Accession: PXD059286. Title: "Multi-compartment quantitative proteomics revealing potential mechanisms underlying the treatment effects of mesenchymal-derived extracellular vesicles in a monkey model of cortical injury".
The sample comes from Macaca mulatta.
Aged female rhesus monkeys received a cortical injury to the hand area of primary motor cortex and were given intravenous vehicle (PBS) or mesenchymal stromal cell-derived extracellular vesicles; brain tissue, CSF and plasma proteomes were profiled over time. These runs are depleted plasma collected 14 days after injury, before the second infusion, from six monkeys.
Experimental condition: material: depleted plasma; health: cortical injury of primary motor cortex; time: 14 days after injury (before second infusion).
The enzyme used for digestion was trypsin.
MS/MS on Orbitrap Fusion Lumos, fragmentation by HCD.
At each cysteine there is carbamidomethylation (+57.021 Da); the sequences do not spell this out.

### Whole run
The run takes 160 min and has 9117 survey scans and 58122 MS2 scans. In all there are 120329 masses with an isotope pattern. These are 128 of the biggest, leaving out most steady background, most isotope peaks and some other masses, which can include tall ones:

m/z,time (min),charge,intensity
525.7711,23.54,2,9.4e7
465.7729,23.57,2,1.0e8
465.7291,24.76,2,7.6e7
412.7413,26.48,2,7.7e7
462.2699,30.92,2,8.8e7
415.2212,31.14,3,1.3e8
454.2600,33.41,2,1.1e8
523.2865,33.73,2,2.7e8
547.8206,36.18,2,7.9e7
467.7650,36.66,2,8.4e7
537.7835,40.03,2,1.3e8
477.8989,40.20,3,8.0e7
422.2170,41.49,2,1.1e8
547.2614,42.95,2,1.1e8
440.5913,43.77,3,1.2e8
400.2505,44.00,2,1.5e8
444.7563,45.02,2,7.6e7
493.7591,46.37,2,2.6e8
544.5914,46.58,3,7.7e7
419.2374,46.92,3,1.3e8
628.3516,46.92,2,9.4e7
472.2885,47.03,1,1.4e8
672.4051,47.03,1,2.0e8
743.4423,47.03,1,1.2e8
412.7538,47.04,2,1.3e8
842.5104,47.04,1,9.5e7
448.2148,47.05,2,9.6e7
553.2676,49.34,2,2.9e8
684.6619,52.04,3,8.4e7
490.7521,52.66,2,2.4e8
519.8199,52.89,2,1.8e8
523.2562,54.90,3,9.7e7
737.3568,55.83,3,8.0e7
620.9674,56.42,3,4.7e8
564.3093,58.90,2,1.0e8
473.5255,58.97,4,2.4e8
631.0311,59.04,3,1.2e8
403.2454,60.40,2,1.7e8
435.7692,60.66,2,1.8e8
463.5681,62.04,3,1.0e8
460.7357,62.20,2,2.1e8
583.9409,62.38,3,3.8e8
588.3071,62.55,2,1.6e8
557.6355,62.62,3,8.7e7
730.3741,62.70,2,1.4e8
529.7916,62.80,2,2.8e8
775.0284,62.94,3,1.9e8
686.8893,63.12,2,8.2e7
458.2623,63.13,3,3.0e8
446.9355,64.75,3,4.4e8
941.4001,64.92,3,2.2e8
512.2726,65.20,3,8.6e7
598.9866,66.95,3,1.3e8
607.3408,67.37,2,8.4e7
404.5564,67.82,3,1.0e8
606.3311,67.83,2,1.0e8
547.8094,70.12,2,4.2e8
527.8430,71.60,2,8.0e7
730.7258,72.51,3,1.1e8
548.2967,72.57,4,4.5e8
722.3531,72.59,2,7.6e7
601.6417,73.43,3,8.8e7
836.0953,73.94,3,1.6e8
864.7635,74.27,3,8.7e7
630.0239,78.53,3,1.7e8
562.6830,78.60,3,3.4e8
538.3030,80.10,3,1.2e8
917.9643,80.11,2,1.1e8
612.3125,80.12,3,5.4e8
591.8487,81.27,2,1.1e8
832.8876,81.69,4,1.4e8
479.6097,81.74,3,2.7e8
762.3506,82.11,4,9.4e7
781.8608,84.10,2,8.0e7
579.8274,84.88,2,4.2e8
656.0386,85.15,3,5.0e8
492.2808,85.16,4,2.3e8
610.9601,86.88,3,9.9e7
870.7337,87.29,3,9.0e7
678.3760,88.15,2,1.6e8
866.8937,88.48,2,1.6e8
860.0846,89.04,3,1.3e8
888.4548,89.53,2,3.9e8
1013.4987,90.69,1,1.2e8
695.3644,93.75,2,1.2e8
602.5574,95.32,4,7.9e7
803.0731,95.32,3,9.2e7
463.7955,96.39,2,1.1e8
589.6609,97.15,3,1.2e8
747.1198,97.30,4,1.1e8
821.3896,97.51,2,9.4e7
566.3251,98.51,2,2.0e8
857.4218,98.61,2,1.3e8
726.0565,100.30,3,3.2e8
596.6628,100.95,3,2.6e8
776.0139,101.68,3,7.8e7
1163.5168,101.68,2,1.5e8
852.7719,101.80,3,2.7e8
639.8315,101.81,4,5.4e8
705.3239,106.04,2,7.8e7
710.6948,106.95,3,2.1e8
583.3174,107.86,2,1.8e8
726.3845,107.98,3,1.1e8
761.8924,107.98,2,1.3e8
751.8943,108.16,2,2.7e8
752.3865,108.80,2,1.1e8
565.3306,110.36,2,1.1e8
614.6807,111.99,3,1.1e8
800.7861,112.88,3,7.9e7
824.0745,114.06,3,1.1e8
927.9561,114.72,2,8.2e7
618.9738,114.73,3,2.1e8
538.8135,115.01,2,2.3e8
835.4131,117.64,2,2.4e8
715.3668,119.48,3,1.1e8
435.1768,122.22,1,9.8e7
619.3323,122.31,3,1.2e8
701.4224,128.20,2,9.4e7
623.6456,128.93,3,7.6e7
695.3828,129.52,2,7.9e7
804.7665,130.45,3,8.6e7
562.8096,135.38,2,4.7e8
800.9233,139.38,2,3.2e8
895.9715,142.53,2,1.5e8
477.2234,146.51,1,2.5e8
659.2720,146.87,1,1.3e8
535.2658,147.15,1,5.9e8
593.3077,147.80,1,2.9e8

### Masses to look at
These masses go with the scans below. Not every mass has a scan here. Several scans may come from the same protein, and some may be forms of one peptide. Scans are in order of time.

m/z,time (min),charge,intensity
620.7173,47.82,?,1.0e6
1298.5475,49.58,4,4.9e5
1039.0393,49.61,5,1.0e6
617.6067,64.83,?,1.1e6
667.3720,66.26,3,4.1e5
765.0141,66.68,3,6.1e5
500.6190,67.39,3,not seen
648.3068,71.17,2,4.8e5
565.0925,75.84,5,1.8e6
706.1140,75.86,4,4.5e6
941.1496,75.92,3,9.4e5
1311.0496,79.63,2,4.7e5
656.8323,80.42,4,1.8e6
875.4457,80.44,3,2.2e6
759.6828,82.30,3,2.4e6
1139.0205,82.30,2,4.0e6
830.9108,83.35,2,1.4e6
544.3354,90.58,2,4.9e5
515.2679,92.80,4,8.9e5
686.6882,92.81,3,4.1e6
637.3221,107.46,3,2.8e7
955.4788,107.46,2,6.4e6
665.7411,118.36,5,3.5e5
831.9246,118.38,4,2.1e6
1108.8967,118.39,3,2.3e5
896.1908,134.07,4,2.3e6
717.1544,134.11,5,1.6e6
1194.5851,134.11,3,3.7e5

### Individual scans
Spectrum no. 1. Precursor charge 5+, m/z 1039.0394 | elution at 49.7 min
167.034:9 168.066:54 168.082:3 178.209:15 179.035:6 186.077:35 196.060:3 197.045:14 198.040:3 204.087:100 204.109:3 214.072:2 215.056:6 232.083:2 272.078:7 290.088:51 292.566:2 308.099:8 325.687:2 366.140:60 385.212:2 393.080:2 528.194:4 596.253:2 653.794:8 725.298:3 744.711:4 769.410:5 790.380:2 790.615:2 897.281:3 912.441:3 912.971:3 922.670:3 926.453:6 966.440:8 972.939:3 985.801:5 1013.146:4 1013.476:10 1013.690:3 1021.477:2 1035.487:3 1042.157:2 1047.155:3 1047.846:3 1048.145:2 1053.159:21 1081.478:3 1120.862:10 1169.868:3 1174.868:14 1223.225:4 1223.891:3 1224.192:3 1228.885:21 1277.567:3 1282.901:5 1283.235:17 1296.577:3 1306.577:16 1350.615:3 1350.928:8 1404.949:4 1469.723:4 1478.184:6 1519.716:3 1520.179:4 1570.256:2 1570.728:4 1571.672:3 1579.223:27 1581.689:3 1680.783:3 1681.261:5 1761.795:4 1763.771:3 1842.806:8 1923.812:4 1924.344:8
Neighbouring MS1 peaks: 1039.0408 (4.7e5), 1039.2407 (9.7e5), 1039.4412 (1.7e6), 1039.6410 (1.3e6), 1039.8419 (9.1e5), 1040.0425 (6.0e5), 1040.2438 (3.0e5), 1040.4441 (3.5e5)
Putative peptide: SRYPHKPEINSTTHPGADLQENFCR with an N-glycan of composition HexNAc4Hex5NeuGc2 (+2236.762 Da); the site is not settled
Match confidence: 90%
From: Prothrombin (EGK_06305, G7NDG8)
Peaks accounted for: [(168.066, "HexNAc-2H2O"), (168.082, "y2^2"), (186.077, "HexNAc-H2O"), (204.087, "HexNAc"), (204.109, "b3^2"), (290.088, "NeuGc-H2O"), (308.099, "NeuGc"), (366.140, "HexHexNAc"), (385.212, "b6^2"), (528.194, "Hex2HexNAc"), (596.253, "y4"), (653.794, "y11^2"), (725.298, "y5"), (769.410, "b6"), (966.440, "y7"), (1053.159, "Y1^3"), (1081.478, "y8"), (1120.862, "Y2^3"), (1174.868, "Y3^3"), (1228.885, "Y4^3"), (1282.901, "Y5^3"), (1283.235, "Y5^3 13C"), (1306.577, "y11"), (1579.223, "Y1^2"), (1680.783, "Y2^2"), (1761.795, "Y3^2"), (1842.806, "Y4^2")]

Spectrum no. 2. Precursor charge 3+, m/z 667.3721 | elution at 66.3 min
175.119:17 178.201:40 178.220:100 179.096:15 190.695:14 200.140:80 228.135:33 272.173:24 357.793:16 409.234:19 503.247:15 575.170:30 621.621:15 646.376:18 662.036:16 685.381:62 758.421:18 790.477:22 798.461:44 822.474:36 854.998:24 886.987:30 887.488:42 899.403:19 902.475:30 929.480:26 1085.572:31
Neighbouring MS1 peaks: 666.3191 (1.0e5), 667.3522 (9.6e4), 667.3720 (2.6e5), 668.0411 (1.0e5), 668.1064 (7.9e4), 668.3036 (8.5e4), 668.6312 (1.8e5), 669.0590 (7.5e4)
Putative peptide: NIEKISM(ox)LEKIYIHPR
Match confidence: 99%
From: Prothrombin (EGK_06305, G7NDG8)
Peaks accounted for: [(175.119, "y1"), (200.140, "a2"), (228.135, "b2"), (272.173, "y2"), (409.234, "y3"), (685.381, "b6"), (758.421, "y12^2"), (790.477, "y13-64^2"), (798.461, "y6"), (822.474, "y13^2"), (854.998, "y14-64^2"), (886.987, "y14^2"), (887.488, "y14^2 13C")]

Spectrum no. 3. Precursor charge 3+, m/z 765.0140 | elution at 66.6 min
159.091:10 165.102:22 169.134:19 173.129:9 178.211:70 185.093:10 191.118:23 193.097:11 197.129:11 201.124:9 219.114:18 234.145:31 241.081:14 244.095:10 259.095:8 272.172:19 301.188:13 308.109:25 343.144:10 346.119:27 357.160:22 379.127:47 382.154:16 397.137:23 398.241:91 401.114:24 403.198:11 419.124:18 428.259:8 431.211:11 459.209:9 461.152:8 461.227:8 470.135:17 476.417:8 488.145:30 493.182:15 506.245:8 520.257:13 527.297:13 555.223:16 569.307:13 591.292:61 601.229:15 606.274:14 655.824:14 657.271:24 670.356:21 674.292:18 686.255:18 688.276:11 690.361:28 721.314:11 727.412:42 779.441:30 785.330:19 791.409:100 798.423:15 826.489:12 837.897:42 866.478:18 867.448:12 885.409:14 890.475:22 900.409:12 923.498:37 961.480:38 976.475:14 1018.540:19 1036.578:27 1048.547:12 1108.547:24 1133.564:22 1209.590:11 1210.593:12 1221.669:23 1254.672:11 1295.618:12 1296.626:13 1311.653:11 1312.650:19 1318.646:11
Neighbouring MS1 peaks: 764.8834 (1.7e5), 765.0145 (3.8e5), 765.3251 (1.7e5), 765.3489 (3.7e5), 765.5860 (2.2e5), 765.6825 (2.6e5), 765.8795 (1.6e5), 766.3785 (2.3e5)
Putative peptide: EECSIPVCGQDQVTVAM(ox)TPR
Match confidence: 99%
From: Prothrombin (EGK_06305, G7NDG8)
Peaks accounted for: [(241.081, "b2-18"), (259.095, "b2"), (272.172, "y2"), (346.119, "internal CGQ"), (357.160, "internal PVC"), (401.114, "b3-18"), (419.124, "b3"), (488.145, "b4-18"), (520.257, "y4"), (527.297, "y5-64"), (591.292, "y5"), (601.229, "b5-18"), (657.271, "internal PVCGQD"), (690.361, "y6"), (727.412, "y7-64"), (791.409, "y7"), (837.897, "y15^2"), (890.475, "y8"), (1018.540, "y9"), (1133.564, "y10"), (1318.646, "y12")]
Further peaks fit a co-eluting peptide: FATTFYQHLADSK, 2+, precursor 764.88. Ions: b2 219.114, y2 234.145, y6 670.356, y8 961.480, y9 1108.547, y10 1209.590

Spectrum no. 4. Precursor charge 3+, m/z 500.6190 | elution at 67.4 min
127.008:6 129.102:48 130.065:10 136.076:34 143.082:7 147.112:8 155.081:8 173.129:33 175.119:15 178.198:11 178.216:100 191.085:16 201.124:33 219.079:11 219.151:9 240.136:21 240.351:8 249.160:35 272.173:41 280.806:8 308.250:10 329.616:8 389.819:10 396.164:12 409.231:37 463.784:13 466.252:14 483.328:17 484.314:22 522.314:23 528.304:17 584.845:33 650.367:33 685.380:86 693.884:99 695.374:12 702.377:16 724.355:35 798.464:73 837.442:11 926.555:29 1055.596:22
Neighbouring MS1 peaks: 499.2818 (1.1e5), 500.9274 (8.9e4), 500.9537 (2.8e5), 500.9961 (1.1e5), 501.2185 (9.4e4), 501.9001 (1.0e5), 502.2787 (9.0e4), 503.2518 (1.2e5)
Against scan 2, the neutral mass is about 500.26 Da lighter. Recurring here: scan 2's y1, y2, y3 and y6.
Putative peptide: ISMLEKIYIHPR
Match confidence: 99%
From: Prothrombin (EGK_06305, G7NDG8)
Peaks accounted for: [(136.076, "Y immonium"), (173.129, "a2"), (175.119, "y1"), (191.085, "internal SM-28"), (201.124, "b2"), (219.079, "internal SM"), (272.173, "y2"), (409.231, "y3"), (463.784, "y7^2"), (484.314, "internal LEKI"), (522.314, "y4"), (528.304, "y8^2"), (584.845, "y9^2"), (650.367, "y10^2"), (685.380, "y5"), (693.884, "y11^2"), (798.464, "y6"), (926.555, "y7"), (1055.596, "y8")]

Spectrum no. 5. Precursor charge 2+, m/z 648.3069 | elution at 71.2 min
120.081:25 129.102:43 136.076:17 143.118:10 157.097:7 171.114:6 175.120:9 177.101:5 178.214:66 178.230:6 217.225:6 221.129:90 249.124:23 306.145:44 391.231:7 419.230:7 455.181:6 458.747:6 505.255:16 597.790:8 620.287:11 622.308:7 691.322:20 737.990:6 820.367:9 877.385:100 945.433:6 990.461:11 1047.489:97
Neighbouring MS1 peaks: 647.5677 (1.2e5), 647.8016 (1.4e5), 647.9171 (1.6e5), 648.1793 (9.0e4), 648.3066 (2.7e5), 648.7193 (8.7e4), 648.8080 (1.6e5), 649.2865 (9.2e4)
Putative peptide: TFGLGEADCGLR
Match confidence: 99%
From: Prothrombin (EGK_06305, G7NDG8)
Peaks accounted for: [(120.081, "F immonium"), (143.118, "internal GL-28"), (171.114, "internal GL"), (175.120, "y1"), (221.129, "a2"), (249.124, "b2"), (306.145, "b3"), (419.230, "b4"), (505.255, "y4"), (597.790, "y11^2"), (620.287, "y5"), (691.322, "y6"), (820.367, "y7"), (877.385, "y8"), (990.461, "y9"), (1047.489, "y10")]

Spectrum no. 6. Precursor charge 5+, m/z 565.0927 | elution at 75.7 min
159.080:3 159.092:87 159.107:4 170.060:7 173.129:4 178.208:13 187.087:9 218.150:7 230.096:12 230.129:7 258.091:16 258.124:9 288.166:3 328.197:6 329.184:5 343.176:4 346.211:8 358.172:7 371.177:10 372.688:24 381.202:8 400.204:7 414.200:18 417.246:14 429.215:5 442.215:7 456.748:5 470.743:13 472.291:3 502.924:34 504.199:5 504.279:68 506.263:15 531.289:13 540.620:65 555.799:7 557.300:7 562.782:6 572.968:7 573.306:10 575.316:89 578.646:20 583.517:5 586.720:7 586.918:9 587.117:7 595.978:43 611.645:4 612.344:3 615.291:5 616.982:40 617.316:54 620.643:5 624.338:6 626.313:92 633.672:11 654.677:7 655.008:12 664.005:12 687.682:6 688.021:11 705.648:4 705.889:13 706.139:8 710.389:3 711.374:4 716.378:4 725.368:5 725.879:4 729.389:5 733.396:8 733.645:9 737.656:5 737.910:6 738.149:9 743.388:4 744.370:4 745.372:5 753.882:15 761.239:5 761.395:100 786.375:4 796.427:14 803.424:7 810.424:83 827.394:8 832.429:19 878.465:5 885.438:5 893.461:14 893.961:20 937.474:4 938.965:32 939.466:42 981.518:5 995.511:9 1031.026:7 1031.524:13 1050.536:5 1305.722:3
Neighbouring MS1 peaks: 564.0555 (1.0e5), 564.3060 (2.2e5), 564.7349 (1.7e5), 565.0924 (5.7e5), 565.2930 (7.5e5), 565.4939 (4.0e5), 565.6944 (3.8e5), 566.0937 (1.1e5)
Putative peptide: GRQYQGHLAVTTHGLPCLAWASAQAK
Match confidence: 99%
From: Prothrombin (EGK_06305, G7NDG8)
Peaks accounted for: [(159.092, "W immonium"), (218.150, "y2"), (230.096, "internal PC-28"), (230.129, "internal AW-28"), (258.091, "internal PC"), (258.124, "internal AW"), (328.197, "y3-18"), (329.184, "y3-17"), (346.211, "y3"), (358.172, "internal ASAQ"), (371.177, "internal LPC"), (372.688, "y7-17^2"), (381.202, "y7^2"), (414.200, "b7^2"), (417.246, "y4"), (442.215, "internal PCLA"), (470.743, "b8^2"), (502.924, "b14^3"), (504.279, "y5"), (506.263, "b9^2"), (540.620, "b15^3"), (555.799, "b10^2"), (557.300, "y6-18"), (572.968, "b16^3"), (573.306, "b16^3 13C"), (575.316, "y6"), (626.313, "b17^3"), (664.005, "b18^3"), (687.682, "b19^3"), (688.021, "b19^3 13C"), (711.374, "y20^3"), (725.368, "b13^2"), (743.388, "y7-18"), (744.370, "y7-17"), (745.372, "b14-17^2"), (753.882, "b14^2"), (761.395, "y7"), (810.424, "b15^2"), (827.394, "b7"), (832.429, "y8"), (938.965, "b17^2"), (939.466, "b17^2 13C"), (995.511, "b18^2"), (1031.026, "b19^2"), (1031.524, "b19^2 13C")]

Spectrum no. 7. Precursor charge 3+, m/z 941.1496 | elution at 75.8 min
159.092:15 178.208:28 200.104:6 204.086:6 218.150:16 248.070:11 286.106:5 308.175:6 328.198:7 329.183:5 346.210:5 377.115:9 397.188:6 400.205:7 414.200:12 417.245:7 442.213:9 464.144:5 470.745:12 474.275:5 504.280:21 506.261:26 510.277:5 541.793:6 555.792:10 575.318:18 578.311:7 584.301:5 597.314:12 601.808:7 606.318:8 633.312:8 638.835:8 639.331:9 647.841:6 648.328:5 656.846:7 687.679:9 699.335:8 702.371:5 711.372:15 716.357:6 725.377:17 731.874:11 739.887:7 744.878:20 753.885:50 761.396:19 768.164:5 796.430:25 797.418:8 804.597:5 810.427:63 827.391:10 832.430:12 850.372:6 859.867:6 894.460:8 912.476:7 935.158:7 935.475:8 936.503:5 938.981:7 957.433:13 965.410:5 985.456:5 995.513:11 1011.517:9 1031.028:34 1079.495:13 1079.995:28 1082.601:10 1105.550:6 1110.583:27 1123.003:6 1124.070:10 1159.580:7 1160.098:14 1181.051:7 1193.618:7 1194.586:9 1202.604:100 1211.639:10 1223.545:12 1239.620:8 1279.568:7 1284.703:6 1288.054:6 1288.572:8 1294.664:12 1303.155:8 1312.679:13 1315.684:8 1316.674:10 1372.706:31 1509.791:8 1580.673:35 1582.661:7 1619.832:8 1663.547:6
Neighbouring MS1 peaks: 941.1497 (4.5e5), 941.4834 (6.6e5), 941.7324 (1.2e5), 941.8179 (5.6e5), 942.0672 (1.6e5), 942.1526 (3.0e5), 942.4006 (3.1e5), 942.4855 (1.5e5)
Same neutral mass as scan 6, in a different charge state and at about the same time. The peaks in common include that scan's b19^2, y2, y3, y4, y5, y6, y7 and y8.
Putative peptide: GRQYQGHLAVTTHGLPCLAWASAQAK
Match confidence: 99%
From: Prothrombin (EGK_06305, G7NDG8)
Peaks accounted for: [(159.092, "W immonium"), (200.104, "internal AQ"), (218.150, "y2"), (308.175, "internal GHL"), (328.198, "y3-18"), (329.183, "y3-17"), (346.210, "y3"), (414.200, "b7^2"), (417.245, "y4"), (442.213, "internal PCLA"), (470.745, "b8^2"), (504.280, "y5"), (506.261, "b9^2"), (555.792, "b10^2"), (575.318, "y6"), (597.314, "b11-18^2"), (601.808, "y11^2"), (606.318, "b11^2"), (633.312, "b5"), (647.841, "b12-18^2"), (648.328, "b12-17^2"), (656.846, "b12^2"), (699.335, "internal PCLAWA"), (716.357, "b13-18^2"), (725.377, "b13^2"), (744.878, "b14-18^2"), (753.885, "b14^2"), (761.396, "y7"), (810.427, "b15^2"), (827.391, "b7"), (832.430, "y8"), (935.158, "precursor-18^3"), (935.475, "precursor-17^3"), (938.981, "b17^2"), (995.513, "b18^2"), (1011.517, "b9"), (1031.028, "b19^2"), (1105.550, "y10"), (1110.583, "b10"), (1124.070, "b20^2"), (1159.580, "b21^2"), (1193.618, "b11-18"), (1202.604, "y11"), (1211.639, "b11"), (1294.664, "b12-18"), (1312.679, "b12"), (1315.684, "y12"), (1372.706, "y13"), (1509.791, "y14"), (1619.832, "b15")]

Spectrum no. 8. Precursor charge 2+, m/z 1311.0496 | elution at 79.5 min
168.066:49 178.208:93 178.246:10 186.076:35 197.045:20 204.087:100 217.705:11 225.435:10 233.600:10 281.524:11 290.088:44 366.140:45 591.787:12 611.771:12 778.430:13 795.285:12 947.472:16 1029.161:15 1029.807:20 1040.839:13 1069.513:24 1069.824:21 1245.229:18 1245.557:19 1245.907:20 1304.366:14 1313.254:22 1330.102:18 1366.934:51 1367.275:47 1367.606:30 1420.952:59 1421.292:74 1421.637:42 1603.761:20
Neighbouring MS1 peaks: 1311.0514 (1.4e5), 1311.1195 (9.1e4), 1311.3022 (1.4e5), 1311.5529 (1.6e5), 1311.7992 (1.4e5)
Putative peptide: no reliable match

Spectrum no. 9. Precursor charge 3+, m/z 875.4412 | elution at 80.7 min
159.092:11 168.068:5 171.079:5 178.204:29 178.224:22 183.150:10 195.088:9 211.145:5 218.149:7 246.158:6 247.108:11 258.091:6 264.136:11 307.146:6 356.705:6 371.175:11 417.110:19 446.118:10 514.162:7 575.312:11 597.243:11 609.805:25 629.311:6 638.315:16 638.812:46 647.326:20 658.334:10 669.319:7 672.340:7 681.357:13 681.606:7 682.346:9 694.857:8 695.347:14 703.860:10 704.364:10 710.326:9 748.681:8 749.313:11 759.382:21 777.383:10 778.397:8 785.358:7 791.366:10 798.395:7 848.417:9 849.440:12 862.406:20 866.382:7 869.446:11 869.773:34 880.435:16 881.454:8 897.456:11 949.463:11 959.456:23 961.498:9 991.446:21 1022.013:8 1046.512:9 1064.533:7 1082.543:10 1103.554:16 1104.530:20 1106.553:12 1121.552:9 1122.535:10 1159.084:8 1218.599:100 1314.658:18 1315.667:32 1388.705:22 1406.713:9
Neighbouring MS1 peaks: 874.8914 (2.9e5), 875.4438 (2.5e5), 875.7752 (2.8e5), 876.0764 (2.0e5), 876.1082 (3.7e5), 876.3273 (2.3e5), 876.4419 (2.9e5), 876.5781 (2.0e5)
Putative peptide: QYQGHLAVTTHGLPCLAW(ox)ASAQAK
Match confidence: 90%
From: Prothrombin (EGK_06305, G7NDG8)
Peaks accounted for: [(159.092, "W immonium"), (183.150, "internal LP-28"), (195.088, "internal GH"), (211.145, "internal LP"), (218.149, "y2"), (258.091, "internal PC"), (264.136, "a2"), (371.175, "internal LPC"), (575.312, "y6"), (597.243, "b5-17"), (609.805, "y11^2"), (638.315, "b12-18^2"), (638.812, "b12-17^2"), (647.326, "b12^2"), (694.857, "y13^2"), (695.347, "b13-17^2"), (703.860, "b13^2"), (704.364, "b13^2 13C"), (710.326, "b6-17"), (759.382, "y7-18"), (777.383, "y7"), (778.397, "y22^3"), (798.395, "b7"), (848.417, "y8"), (869.446, "precursor-18^3"), (869.773, "precursor-17^3"), (880.435, "b8-17"), (897.456, "b8"), (961.498, "y9"), (1082.543, "b10-17"), (1104.530, "b20^2"), (1121.552, "y10"), (1218.599, "y11"), (1314.658, "y12-17"), (1388.705, "y13"), (1406.713, "b13")]

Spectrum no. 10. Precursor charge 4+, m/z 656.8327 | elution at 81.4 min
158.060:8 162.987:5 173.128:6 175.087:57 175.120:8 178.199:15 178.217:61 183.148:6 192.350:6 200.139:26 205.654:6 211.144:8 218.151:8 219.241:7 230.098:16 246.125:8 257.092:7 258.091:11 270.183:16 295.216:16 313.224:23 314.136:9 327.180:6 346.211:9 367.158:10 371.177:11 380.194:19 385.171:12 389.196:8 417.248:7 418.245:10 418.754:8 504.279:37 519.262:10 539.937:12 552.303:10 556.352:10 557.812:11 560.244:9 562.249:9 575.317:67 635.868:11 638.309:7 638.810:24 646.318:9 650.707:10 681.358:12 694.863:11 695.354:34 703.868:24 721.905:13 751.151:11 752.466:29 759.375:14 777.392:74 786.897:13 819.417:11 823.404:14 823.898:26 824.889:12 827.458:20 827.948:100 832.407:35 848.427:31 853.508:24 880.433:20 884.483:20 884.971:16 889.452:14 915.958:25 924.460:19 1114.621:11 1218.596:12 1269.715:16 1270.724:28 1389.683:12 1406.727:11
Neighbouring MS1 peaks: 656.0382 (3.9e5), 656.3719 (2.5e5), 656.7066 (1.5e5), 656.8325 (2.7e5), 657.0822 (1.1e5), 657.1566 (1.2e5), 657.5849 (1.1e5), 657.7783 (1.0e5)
Putative peptide: QYQGHLAVTTHGLPCLAW(ox)ASAQAK
Match confidence: 40%
From: Prothrombin (EGK_06305, G7NDG8), if the peptide is right
Peaks accounted for: [(200.139, "y2-18"), (218.151, "y2"), (346.211, "y3"), (371.177, "internal LPC"), (380.194, "y7-18^2"), (389.196, "y7^2"), (417.248, "y4"), (504.279, "y5"), (575.317, "y6"), (638.309, "b12-18^2"), (638.810, "b12-17^2"), (694.863, "y13^2"), (695.354, "b13-17^2"), (703.868, "b13^2"), (759.375, "y7-18"), (777.392, "y7"), (823.404, "b15-18^2"), (823.898, "b15-17^2"), (832.407, "b15^2"), (848.427, "y8"), (880.433, "b8-17"), (915.958, "b17-17^2"), (924.460, "b17^2"), (1218.596, "y11"), (1389.683, "b13-17"), (1406.727, "b13")]

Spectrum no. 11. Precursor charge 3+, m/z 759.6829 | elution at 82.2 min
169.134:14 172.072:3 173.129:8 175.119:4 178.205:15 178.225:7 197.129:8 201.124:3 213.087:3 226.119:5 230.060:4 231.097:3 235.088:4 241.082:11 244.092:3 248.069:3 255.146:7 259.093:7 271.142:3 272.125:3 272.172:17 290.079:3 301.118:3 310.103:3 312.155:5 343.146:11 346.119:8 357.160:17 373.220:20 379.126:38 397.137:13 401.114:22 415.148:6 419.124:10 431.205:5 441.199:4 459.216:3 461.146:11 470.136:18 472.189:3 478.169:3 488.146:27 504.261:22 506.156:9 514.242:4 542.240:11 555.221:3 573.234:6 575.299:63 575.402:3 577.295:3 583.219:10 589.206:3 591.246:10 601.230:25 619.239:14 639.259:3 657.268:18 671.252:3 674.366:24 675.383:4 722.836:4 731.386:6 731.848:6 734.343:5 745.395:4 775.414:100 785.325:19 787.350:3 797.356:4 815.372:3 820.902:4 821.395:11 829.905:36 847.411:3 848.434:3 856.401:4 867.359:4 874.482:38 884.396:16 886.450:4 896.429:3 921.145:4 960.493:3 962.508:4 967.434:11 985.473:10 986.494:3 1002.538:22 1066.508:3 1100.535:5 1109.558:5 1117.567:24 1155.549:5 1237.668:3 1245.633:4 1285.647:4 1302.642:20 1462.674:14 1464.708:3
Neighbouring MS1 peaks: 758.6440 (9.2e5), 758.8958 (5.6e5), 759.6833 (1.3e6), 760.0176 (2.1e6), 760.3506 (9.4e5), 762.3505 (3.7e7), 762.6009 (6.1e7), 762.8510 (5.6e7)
Compared with scan 3, the neutral mass is about 15.99 Da lighter. The peaks in common include scan 3's b2, b3 and y2. Shifted by that mass: that scan's y4 to 504.261, y5 to 575.299, y6 to 674.366, y7 to 775.414, y8 to 874.482.
Putative peptide: EECSIPVCGQDQVTVAMTPR
Match confidence: 99%
From: Prothrombin (EGK_06305, G7NDG8)
Peaks accounted for: [(169.134, "internal PV-28"), (173.129, "internal SI-28"), (175.119, "y1"), (197.129, "internal PV"), (201.124, "internal SI"), (230.060, "internal CS-18"), (231.097, "a2"), (241.082, "b2-18"), (244.092, "internal QD"), (248.069, "internal CS"), (255.146, "y2-17"), (259.093, "b2"), (272.172, "y2"), (290.079, "internal EC"), (301.118, "internal GQD"), (346.119, "internal CGQ"), (357.160, "internal PVC"), (373.220, "y3"), (401.114, "b3-18"), (419.124, "b3"), (461.146, "internal CGQD"), (488.146, "b4-18"), (504.261, "y4"), (506.156, "b4"), (542.240, "internal PVCGQ"), (575.299, "y5"), (591.246, "a5"), (601.230, "b5-18"), (619.239, "b5"), (657.268, "internal PVCGQD"), (674.366, "y6"), (722.836, "y13-18^2"), (731.848, "y13^2"), (775.414, "y7"), (797.356, "b7-18"), (815.372, "b7"), (820.902, "y15-18^2"), (821.395, "y15-17^2"), (829.905, "y15^2"), (874.482, "y8"), (886.450, "y16^2"), (1002.538, "y9"), (1100.535, "y10-17"), (1117.567, "y10"), (1245.633, "y11"), (1302.642, "y12"), (1462.674, "y13")]

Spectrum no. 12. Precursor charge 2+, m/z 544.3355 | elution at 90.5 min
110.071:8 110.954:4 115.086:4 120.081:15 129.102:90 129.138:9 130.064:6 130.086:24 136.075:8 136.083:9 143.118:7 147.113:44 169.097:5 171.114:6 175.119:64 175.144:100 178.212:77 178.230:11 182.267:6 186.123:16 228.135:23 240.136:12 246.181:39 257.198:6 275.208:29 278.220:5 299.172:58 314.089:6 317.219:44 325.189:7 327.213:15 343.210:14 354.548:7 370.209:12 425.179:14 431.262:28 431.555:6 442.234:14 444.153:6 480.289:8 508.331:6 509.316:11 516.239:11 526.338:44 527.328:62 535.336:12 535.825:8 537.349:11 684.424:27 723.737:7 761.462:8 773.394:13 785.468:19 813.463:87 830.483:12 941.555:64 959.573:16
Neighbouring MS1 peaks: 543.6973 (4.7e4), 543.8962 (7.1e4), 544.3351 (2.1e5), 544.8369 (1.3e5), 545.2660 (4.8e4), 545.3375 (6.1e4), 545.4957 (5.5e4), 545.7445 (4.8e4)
Putative peptide: GLRPLFEKK
Match confidence: 99%
From: Prothrombin (EGK_06305, G7NDG8)
Peaks accounted for: [(120.081, "F immonium"), (129.102, "y1-18"), (130.086, "y1-17"), (143.118, "a2"), (147.113, "y1"), (171.114, "b2"), (257.198, "y2-18"), (275.208, "y2"), (327.213, "b3"), (535.336, "precursor-18^2"), (535.825, "precursor-17^2"), (537.349, "b5"), (684.424, "b6"), (761.462, "y6"), (785.468, "a7"), (813.463, "b7"), (941.555, "b8")]

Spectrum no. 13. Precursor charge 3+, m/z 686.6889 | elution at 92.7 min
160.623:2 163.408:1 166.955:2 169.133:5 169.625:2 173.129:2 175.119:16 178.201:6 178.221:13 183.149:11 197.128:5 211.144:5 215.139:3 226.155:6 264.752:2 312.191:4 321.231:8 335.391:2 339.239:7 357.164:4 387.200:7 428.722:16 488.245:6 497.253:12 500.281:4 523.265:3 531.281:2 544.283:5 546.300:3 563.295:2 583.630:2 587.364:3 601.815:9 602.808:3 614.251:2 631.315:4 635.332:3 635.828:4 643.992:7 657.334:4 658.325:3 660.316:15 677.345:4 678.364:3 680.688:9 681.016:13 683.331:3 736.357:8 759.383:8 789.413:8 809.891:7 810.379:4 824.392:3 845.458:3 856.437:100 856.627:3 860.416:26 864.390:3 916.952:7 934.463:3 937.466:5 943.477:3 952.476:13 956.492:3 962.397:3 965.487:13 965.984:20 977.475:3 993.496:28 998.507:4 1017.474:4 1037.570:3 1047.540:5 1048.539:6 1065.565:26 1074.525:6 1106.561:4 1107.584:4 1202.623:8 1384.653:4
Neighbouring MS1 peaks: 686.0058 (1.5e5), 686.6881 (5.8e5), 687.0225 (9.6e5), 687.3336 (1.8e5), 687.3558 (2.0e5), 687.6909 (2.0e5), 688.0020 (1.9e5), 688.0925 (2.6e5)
Putative peptide: KPITFSDYIHPVCLPDR
Match confidence: 99%
From: Prothrombin (EGK_06305, G7NDG8)
Peaks accounted for: [(169.133, "internal PV-28"), (175.119, "y1"), (183.149, "internal PI-28"), (197.128, "internal PV"), (211.144, "internal PI"), (215.139, "internal IT"), (226.155, "b2"), (312.191, "internal PIT"), (321.231, "b3-18"), (339.239, "b3"), (387.200, "y3"), (428.722, "y7^2"), (488.245, "y8-18^2"), (497.253, "y8^2"), (500.281, "y4"), (587.364, "b5"), (601.815, "b10^2"), (635.332, "y10^2"), (643.992, "y16^3"), (660.316, "y5"), (680.688, "precursor-18^3"), (681.016, "precursor-17^3"), (736.357, "y12^2"), (759.383, "y6"), (789.413, "b7"), (809.891, "y13^2"), (856.437, "y7"), (860.416, "y14^2"), (916.952, "y15^2"), (934.463, "b8-18"), (952.476, "b8"), (956.492, "y16-18^2"), (965.487, "y16^2"), (965.984, "y16^2 13C"), (993.496, "y8"), (1037.570, "a9"), (1047.540, "b9-18"), (1048.539, "b9-17"), (1065.565, "b9"), (1202.623, "b10"), (1384.653, "y11")]

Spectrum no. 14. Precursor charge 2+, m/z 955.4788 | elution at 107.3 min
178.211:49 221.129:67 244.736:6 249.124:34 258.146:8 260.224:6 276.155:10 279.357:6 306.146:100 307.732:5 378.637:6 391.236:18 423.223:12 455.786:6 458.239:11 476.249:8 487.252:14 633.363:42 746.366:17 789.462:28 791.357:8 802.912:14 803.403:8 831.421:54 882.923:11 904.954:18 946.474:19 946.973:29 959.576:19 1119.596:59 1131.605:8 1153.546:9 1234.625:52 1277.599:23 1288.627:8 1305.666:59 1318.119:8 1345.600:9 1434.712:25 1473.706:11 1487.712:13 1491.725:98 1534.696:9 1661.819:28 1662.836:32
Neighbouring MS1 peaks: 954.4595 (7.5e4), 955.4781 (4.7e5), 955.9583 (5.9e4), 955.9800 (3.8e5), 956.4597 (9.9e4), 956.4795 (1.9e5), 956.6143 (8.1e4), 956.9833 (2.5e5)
Against scan 5, the neutral mass is about 614.34 Da heavier. The peaks in common include scan 5's b2 and b3. Moved by the same mass: scan 5's y1 to 789.462 (y6 here), y4 to 1119.596 (y9 here), y5 to 1234.625 (y10 here), y6 to 1305.666 (y11 here), y7 to 1434.712 (y12 here).
Putative peptide: TFGLGEADCGLRPLFEK
Match confidence: 99%
From: Prothrombin (EGK_06305, G7NDG8)
Peaks accounted for: [(221.129, "a2"), (249.124, "b2"), (258.146, "y2-18"), (276.155, "y2"), (306.146, "b3"), (423.223, "y3"), (458.239, "b5-18"), (476.249, "b5"), (487.252, "internal PLFE"), (633.363, "y5"), (746.366, "y13^2"), (789.462, "y6"), (791.357, "b8"), (802.912, "y14^2"), (831.421, "y15^2"), (904.954, "y16^2"), (946.474, "precursor-18^2"), (946.973, "precursor-17^2"), (959.576, "y8"), (1119.596, "y9"), (1234.625, "y10"), (1277.599, "b12"), (1288.627, "y11-17"), (1305.666, "y11"), (1434.712, "y12"), (1473.706, "y13-18"), (1487.712, "b14"), (1491.725, "y13"), (1661.819, "y15"), (1662.836, "y15 13C")]

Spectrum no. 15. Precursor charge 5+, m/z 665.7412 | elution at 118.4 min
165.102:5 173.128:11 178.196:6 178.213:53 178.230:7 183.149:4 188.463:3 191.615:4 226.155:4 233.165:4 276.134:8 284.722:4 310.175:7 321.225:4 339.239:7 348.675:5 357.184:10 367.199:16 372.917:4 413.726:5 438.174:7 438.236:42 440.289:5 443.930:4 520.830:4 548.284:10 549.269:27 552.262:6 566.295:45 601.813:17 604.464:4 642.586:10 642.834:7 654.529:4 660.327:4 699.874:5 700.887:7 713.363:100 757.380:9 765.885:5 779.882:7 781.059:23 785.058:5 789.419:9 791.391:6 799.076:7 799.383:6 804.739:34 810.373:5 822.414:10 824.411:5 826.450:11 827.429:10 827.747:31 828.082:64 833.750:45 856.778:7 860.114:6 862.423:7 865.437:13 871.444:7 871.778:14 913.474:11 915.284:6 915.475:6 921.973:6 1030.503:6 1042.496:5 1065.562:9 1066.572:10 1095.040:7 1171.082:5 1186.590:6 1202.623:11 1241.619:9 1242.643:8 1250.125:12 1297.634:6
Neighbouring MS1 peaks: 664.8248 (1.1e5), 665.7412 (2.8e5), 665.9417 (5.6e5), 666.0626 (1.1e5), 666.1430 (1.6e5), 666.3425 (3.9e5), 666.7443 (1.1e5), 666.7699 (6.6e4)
Against scan 13, the neutral mass is about 1266.62 Da heavier. Recurring here: that scan's b2, b3, b7, b9, b10 and b10^2.
Putative peptide: KPITFSDYIHPVCLPDRETAASLFQAGYK
Match confidence: 99%
From: Prothrombin (EGK_06305, G7NDG8)
Peaks accounted for: [(226.155, "b2"), (276.134, "internal FQ"), (310.175, "y2"), (321.225, "b3-18"), (339.239, "b3"), (348.675, "y6-17^2"), (357.184, "y6^2"), (367.199, "y3"), (413.726, "y7^2"), (438.236, "y4"), (440.289, "b4"), (549.269, "y5-17"), (566.295, "y5"), (601.813, "b10^2"), (699.874, "b12^2"), (713.363, "y6"), (757.380, "b19^3"), (779.882, "b13^2"), (781.059, "b20^3"), (789.419, "b7"), (804.739, "b21^3"), (826.450, "y7"), (833.750, "b22^3"), (871.444, "b23^3"), (871.778, "b23^3 13C"), (913.474, "y8"), (1065.562, "b9"), (1066.572, "b9 13C"), (1171.082, "b20^2"), (1202.623, "b10"), (1241.619, "b22-17^2"), (1250.125, "b22^2")]

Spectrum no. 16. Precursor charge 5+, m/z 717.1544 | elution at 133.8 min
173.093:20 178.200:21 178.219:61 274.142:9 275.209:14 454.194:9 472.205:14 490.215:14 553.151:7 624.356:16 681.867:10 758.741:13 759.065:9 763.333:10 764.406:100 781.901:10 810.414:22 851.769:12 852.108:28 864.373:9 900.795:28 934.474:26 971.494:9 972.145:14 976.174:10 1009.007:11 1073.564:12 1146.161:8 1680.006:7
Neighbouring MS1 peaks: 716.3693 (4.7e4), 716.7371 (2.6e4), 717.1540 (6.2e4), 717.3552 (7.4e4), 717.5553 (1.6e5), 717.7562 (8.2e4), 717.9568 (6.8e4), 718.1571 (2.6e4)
Putative peptide: TATSEYQTFFDPRTFGLGEADCGLRPLFEKK
Match confidence: 90%
From: Prothrombin (EGK_06305, G7NDG8)
Peaks accounted for: [(173.093, "b2"), (274.142, "b3"), (275.209, "y2"), (472.205, "b5-18"), (490.215, "b5"), (624.356, "y10^2"), (681.867, "y11^2"), (763.333, "b7-18"), (764.406, "y20^3"), (781.901, "y13^2"), (810.414, "y14^2"), (851.769, "y22^3"), (852.108, "y22^3 13C"), (864.373, "b8-18"), (900.795, "y23^3"), (934.474, "y24^3")]

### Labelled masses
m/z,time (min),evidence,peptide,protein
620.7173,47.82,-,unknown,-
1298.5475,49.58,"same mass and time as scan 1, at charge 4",SRYPHKPEINSTTHPGADLQENFCR + an N-glycan of composition HexNAc4Hex5NeuGc2 (+2236.762 Da) (site open),Prothrombin (G7NDG8)
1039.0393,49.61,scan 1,"SRYPHKPEINSTTHPGADLQENFCR, carrying an N-glycan of composition HexNAc4Hex5NeuGc2 (+2236.762 Da) at an undetermined site",Prothrombin (G7NDG8)
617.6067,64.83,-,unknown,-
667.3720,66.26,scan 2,NIEKISM(ox)LEKIYIHPR,Prothrombin (G7NDG8)
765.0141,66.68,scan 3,EECSIPVCGQDQVTVAM(ox)TPR,Prothrombin (G7NDG8)
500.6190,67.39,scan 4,ISMLEKIYIHPR,Prothrombin (G7NDG8)
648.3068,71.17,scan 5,TFGLGEADCGLR,Prothrombin (G7NDG8)
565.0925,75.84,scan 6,GRQYQGHLAVTTHGLPCLAWASAQAK,Prothrombin (G7NDG8)
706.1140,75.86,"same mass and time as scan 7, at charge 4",GRQYQGHLAVTTHGLPCLAWASAQAK,Prothrombin (G7NDG8)
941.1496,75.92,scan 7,GRQYQGHLAVTTHGLPCLAWASAQAK,Prothrombin (G7NDG8)
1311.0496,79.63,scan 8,unknown,-
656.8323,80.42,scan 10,QYQGHLAVTTHGLPCLAW(ox)ASAQAK (only a guess),"Prothrombin (G7NDG8), if the peptide is right"
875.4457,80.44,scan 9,QYQGHLAVTTHGLPCLAW(ox)ASAQAK,Prothrombin (G7NDG8)
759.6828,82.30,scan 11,EECSIPVCGQDQVTVAMTPR,Prothrombin (G7NDG8)
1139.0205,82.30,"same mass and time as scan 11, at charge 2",EECSIPVCGQDQVTVAMTPR,Prothrombin (G7NDG8)
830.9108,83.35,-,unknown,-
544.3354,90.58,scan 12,GLRPLFEKK,Prothrombin (G7NDG8)
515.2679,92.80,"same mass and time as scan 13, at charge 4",KPITFSDYIHPVCLPDR,Prothrombin (G7NDG8)
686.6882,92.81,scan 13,KPITFSDYIHPVCLPDR,Prothrombin (G7NDG8)
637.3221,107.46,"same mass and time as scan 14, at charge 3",TFGLGEADCGLRPLFEK,Prothrombin (G7NDG8)
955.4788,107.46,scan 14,TFGLGEADCGLRPLFEK,Prothrombin (G7NDG8)
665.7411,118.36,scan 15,KPITFSDYIHPVCLPDRETAASLFQAGYK,Prothrombin (G7NDG8)
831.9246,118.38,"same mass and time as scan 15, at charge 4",KPITFSDYIHPVCLPDRETAASLFQAGYK,Prothrombin (G7NDG8)
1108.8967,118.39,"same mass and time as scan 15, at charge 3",KPITFSDYIHPVCLPDRETAASLFQAGYK,Prothrombin (G7NDG8)
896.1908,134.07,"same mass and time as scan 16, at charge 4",TATSEYQTFFDPRTFGLGEADCGLRPLFEKK,Prothrombin (G7NDG8)
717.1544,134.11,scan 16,TATSEYQTFFDPRTFGLGEADCGLRPLFEKK,Prothrombin (G7NDG8)
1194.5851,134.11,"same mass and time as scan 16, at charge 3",TATSEYQTFFDPRTFGLGEADCGLRPLFEKK,Prothrombin (G7NDG8)

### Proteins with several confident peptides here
- Scans 1, 2, 3, 4, 5, 6, 7, 9, 11, 12, 13, 14, 15 and 16: 12 peptides of Prothrombin (EGK_06305, G7NDG8). These scans cover residues 135-159, 180-199, 216-241, 313-343, 435-450 and 468-496 of its 620 residues. Scan 10 may belong here too.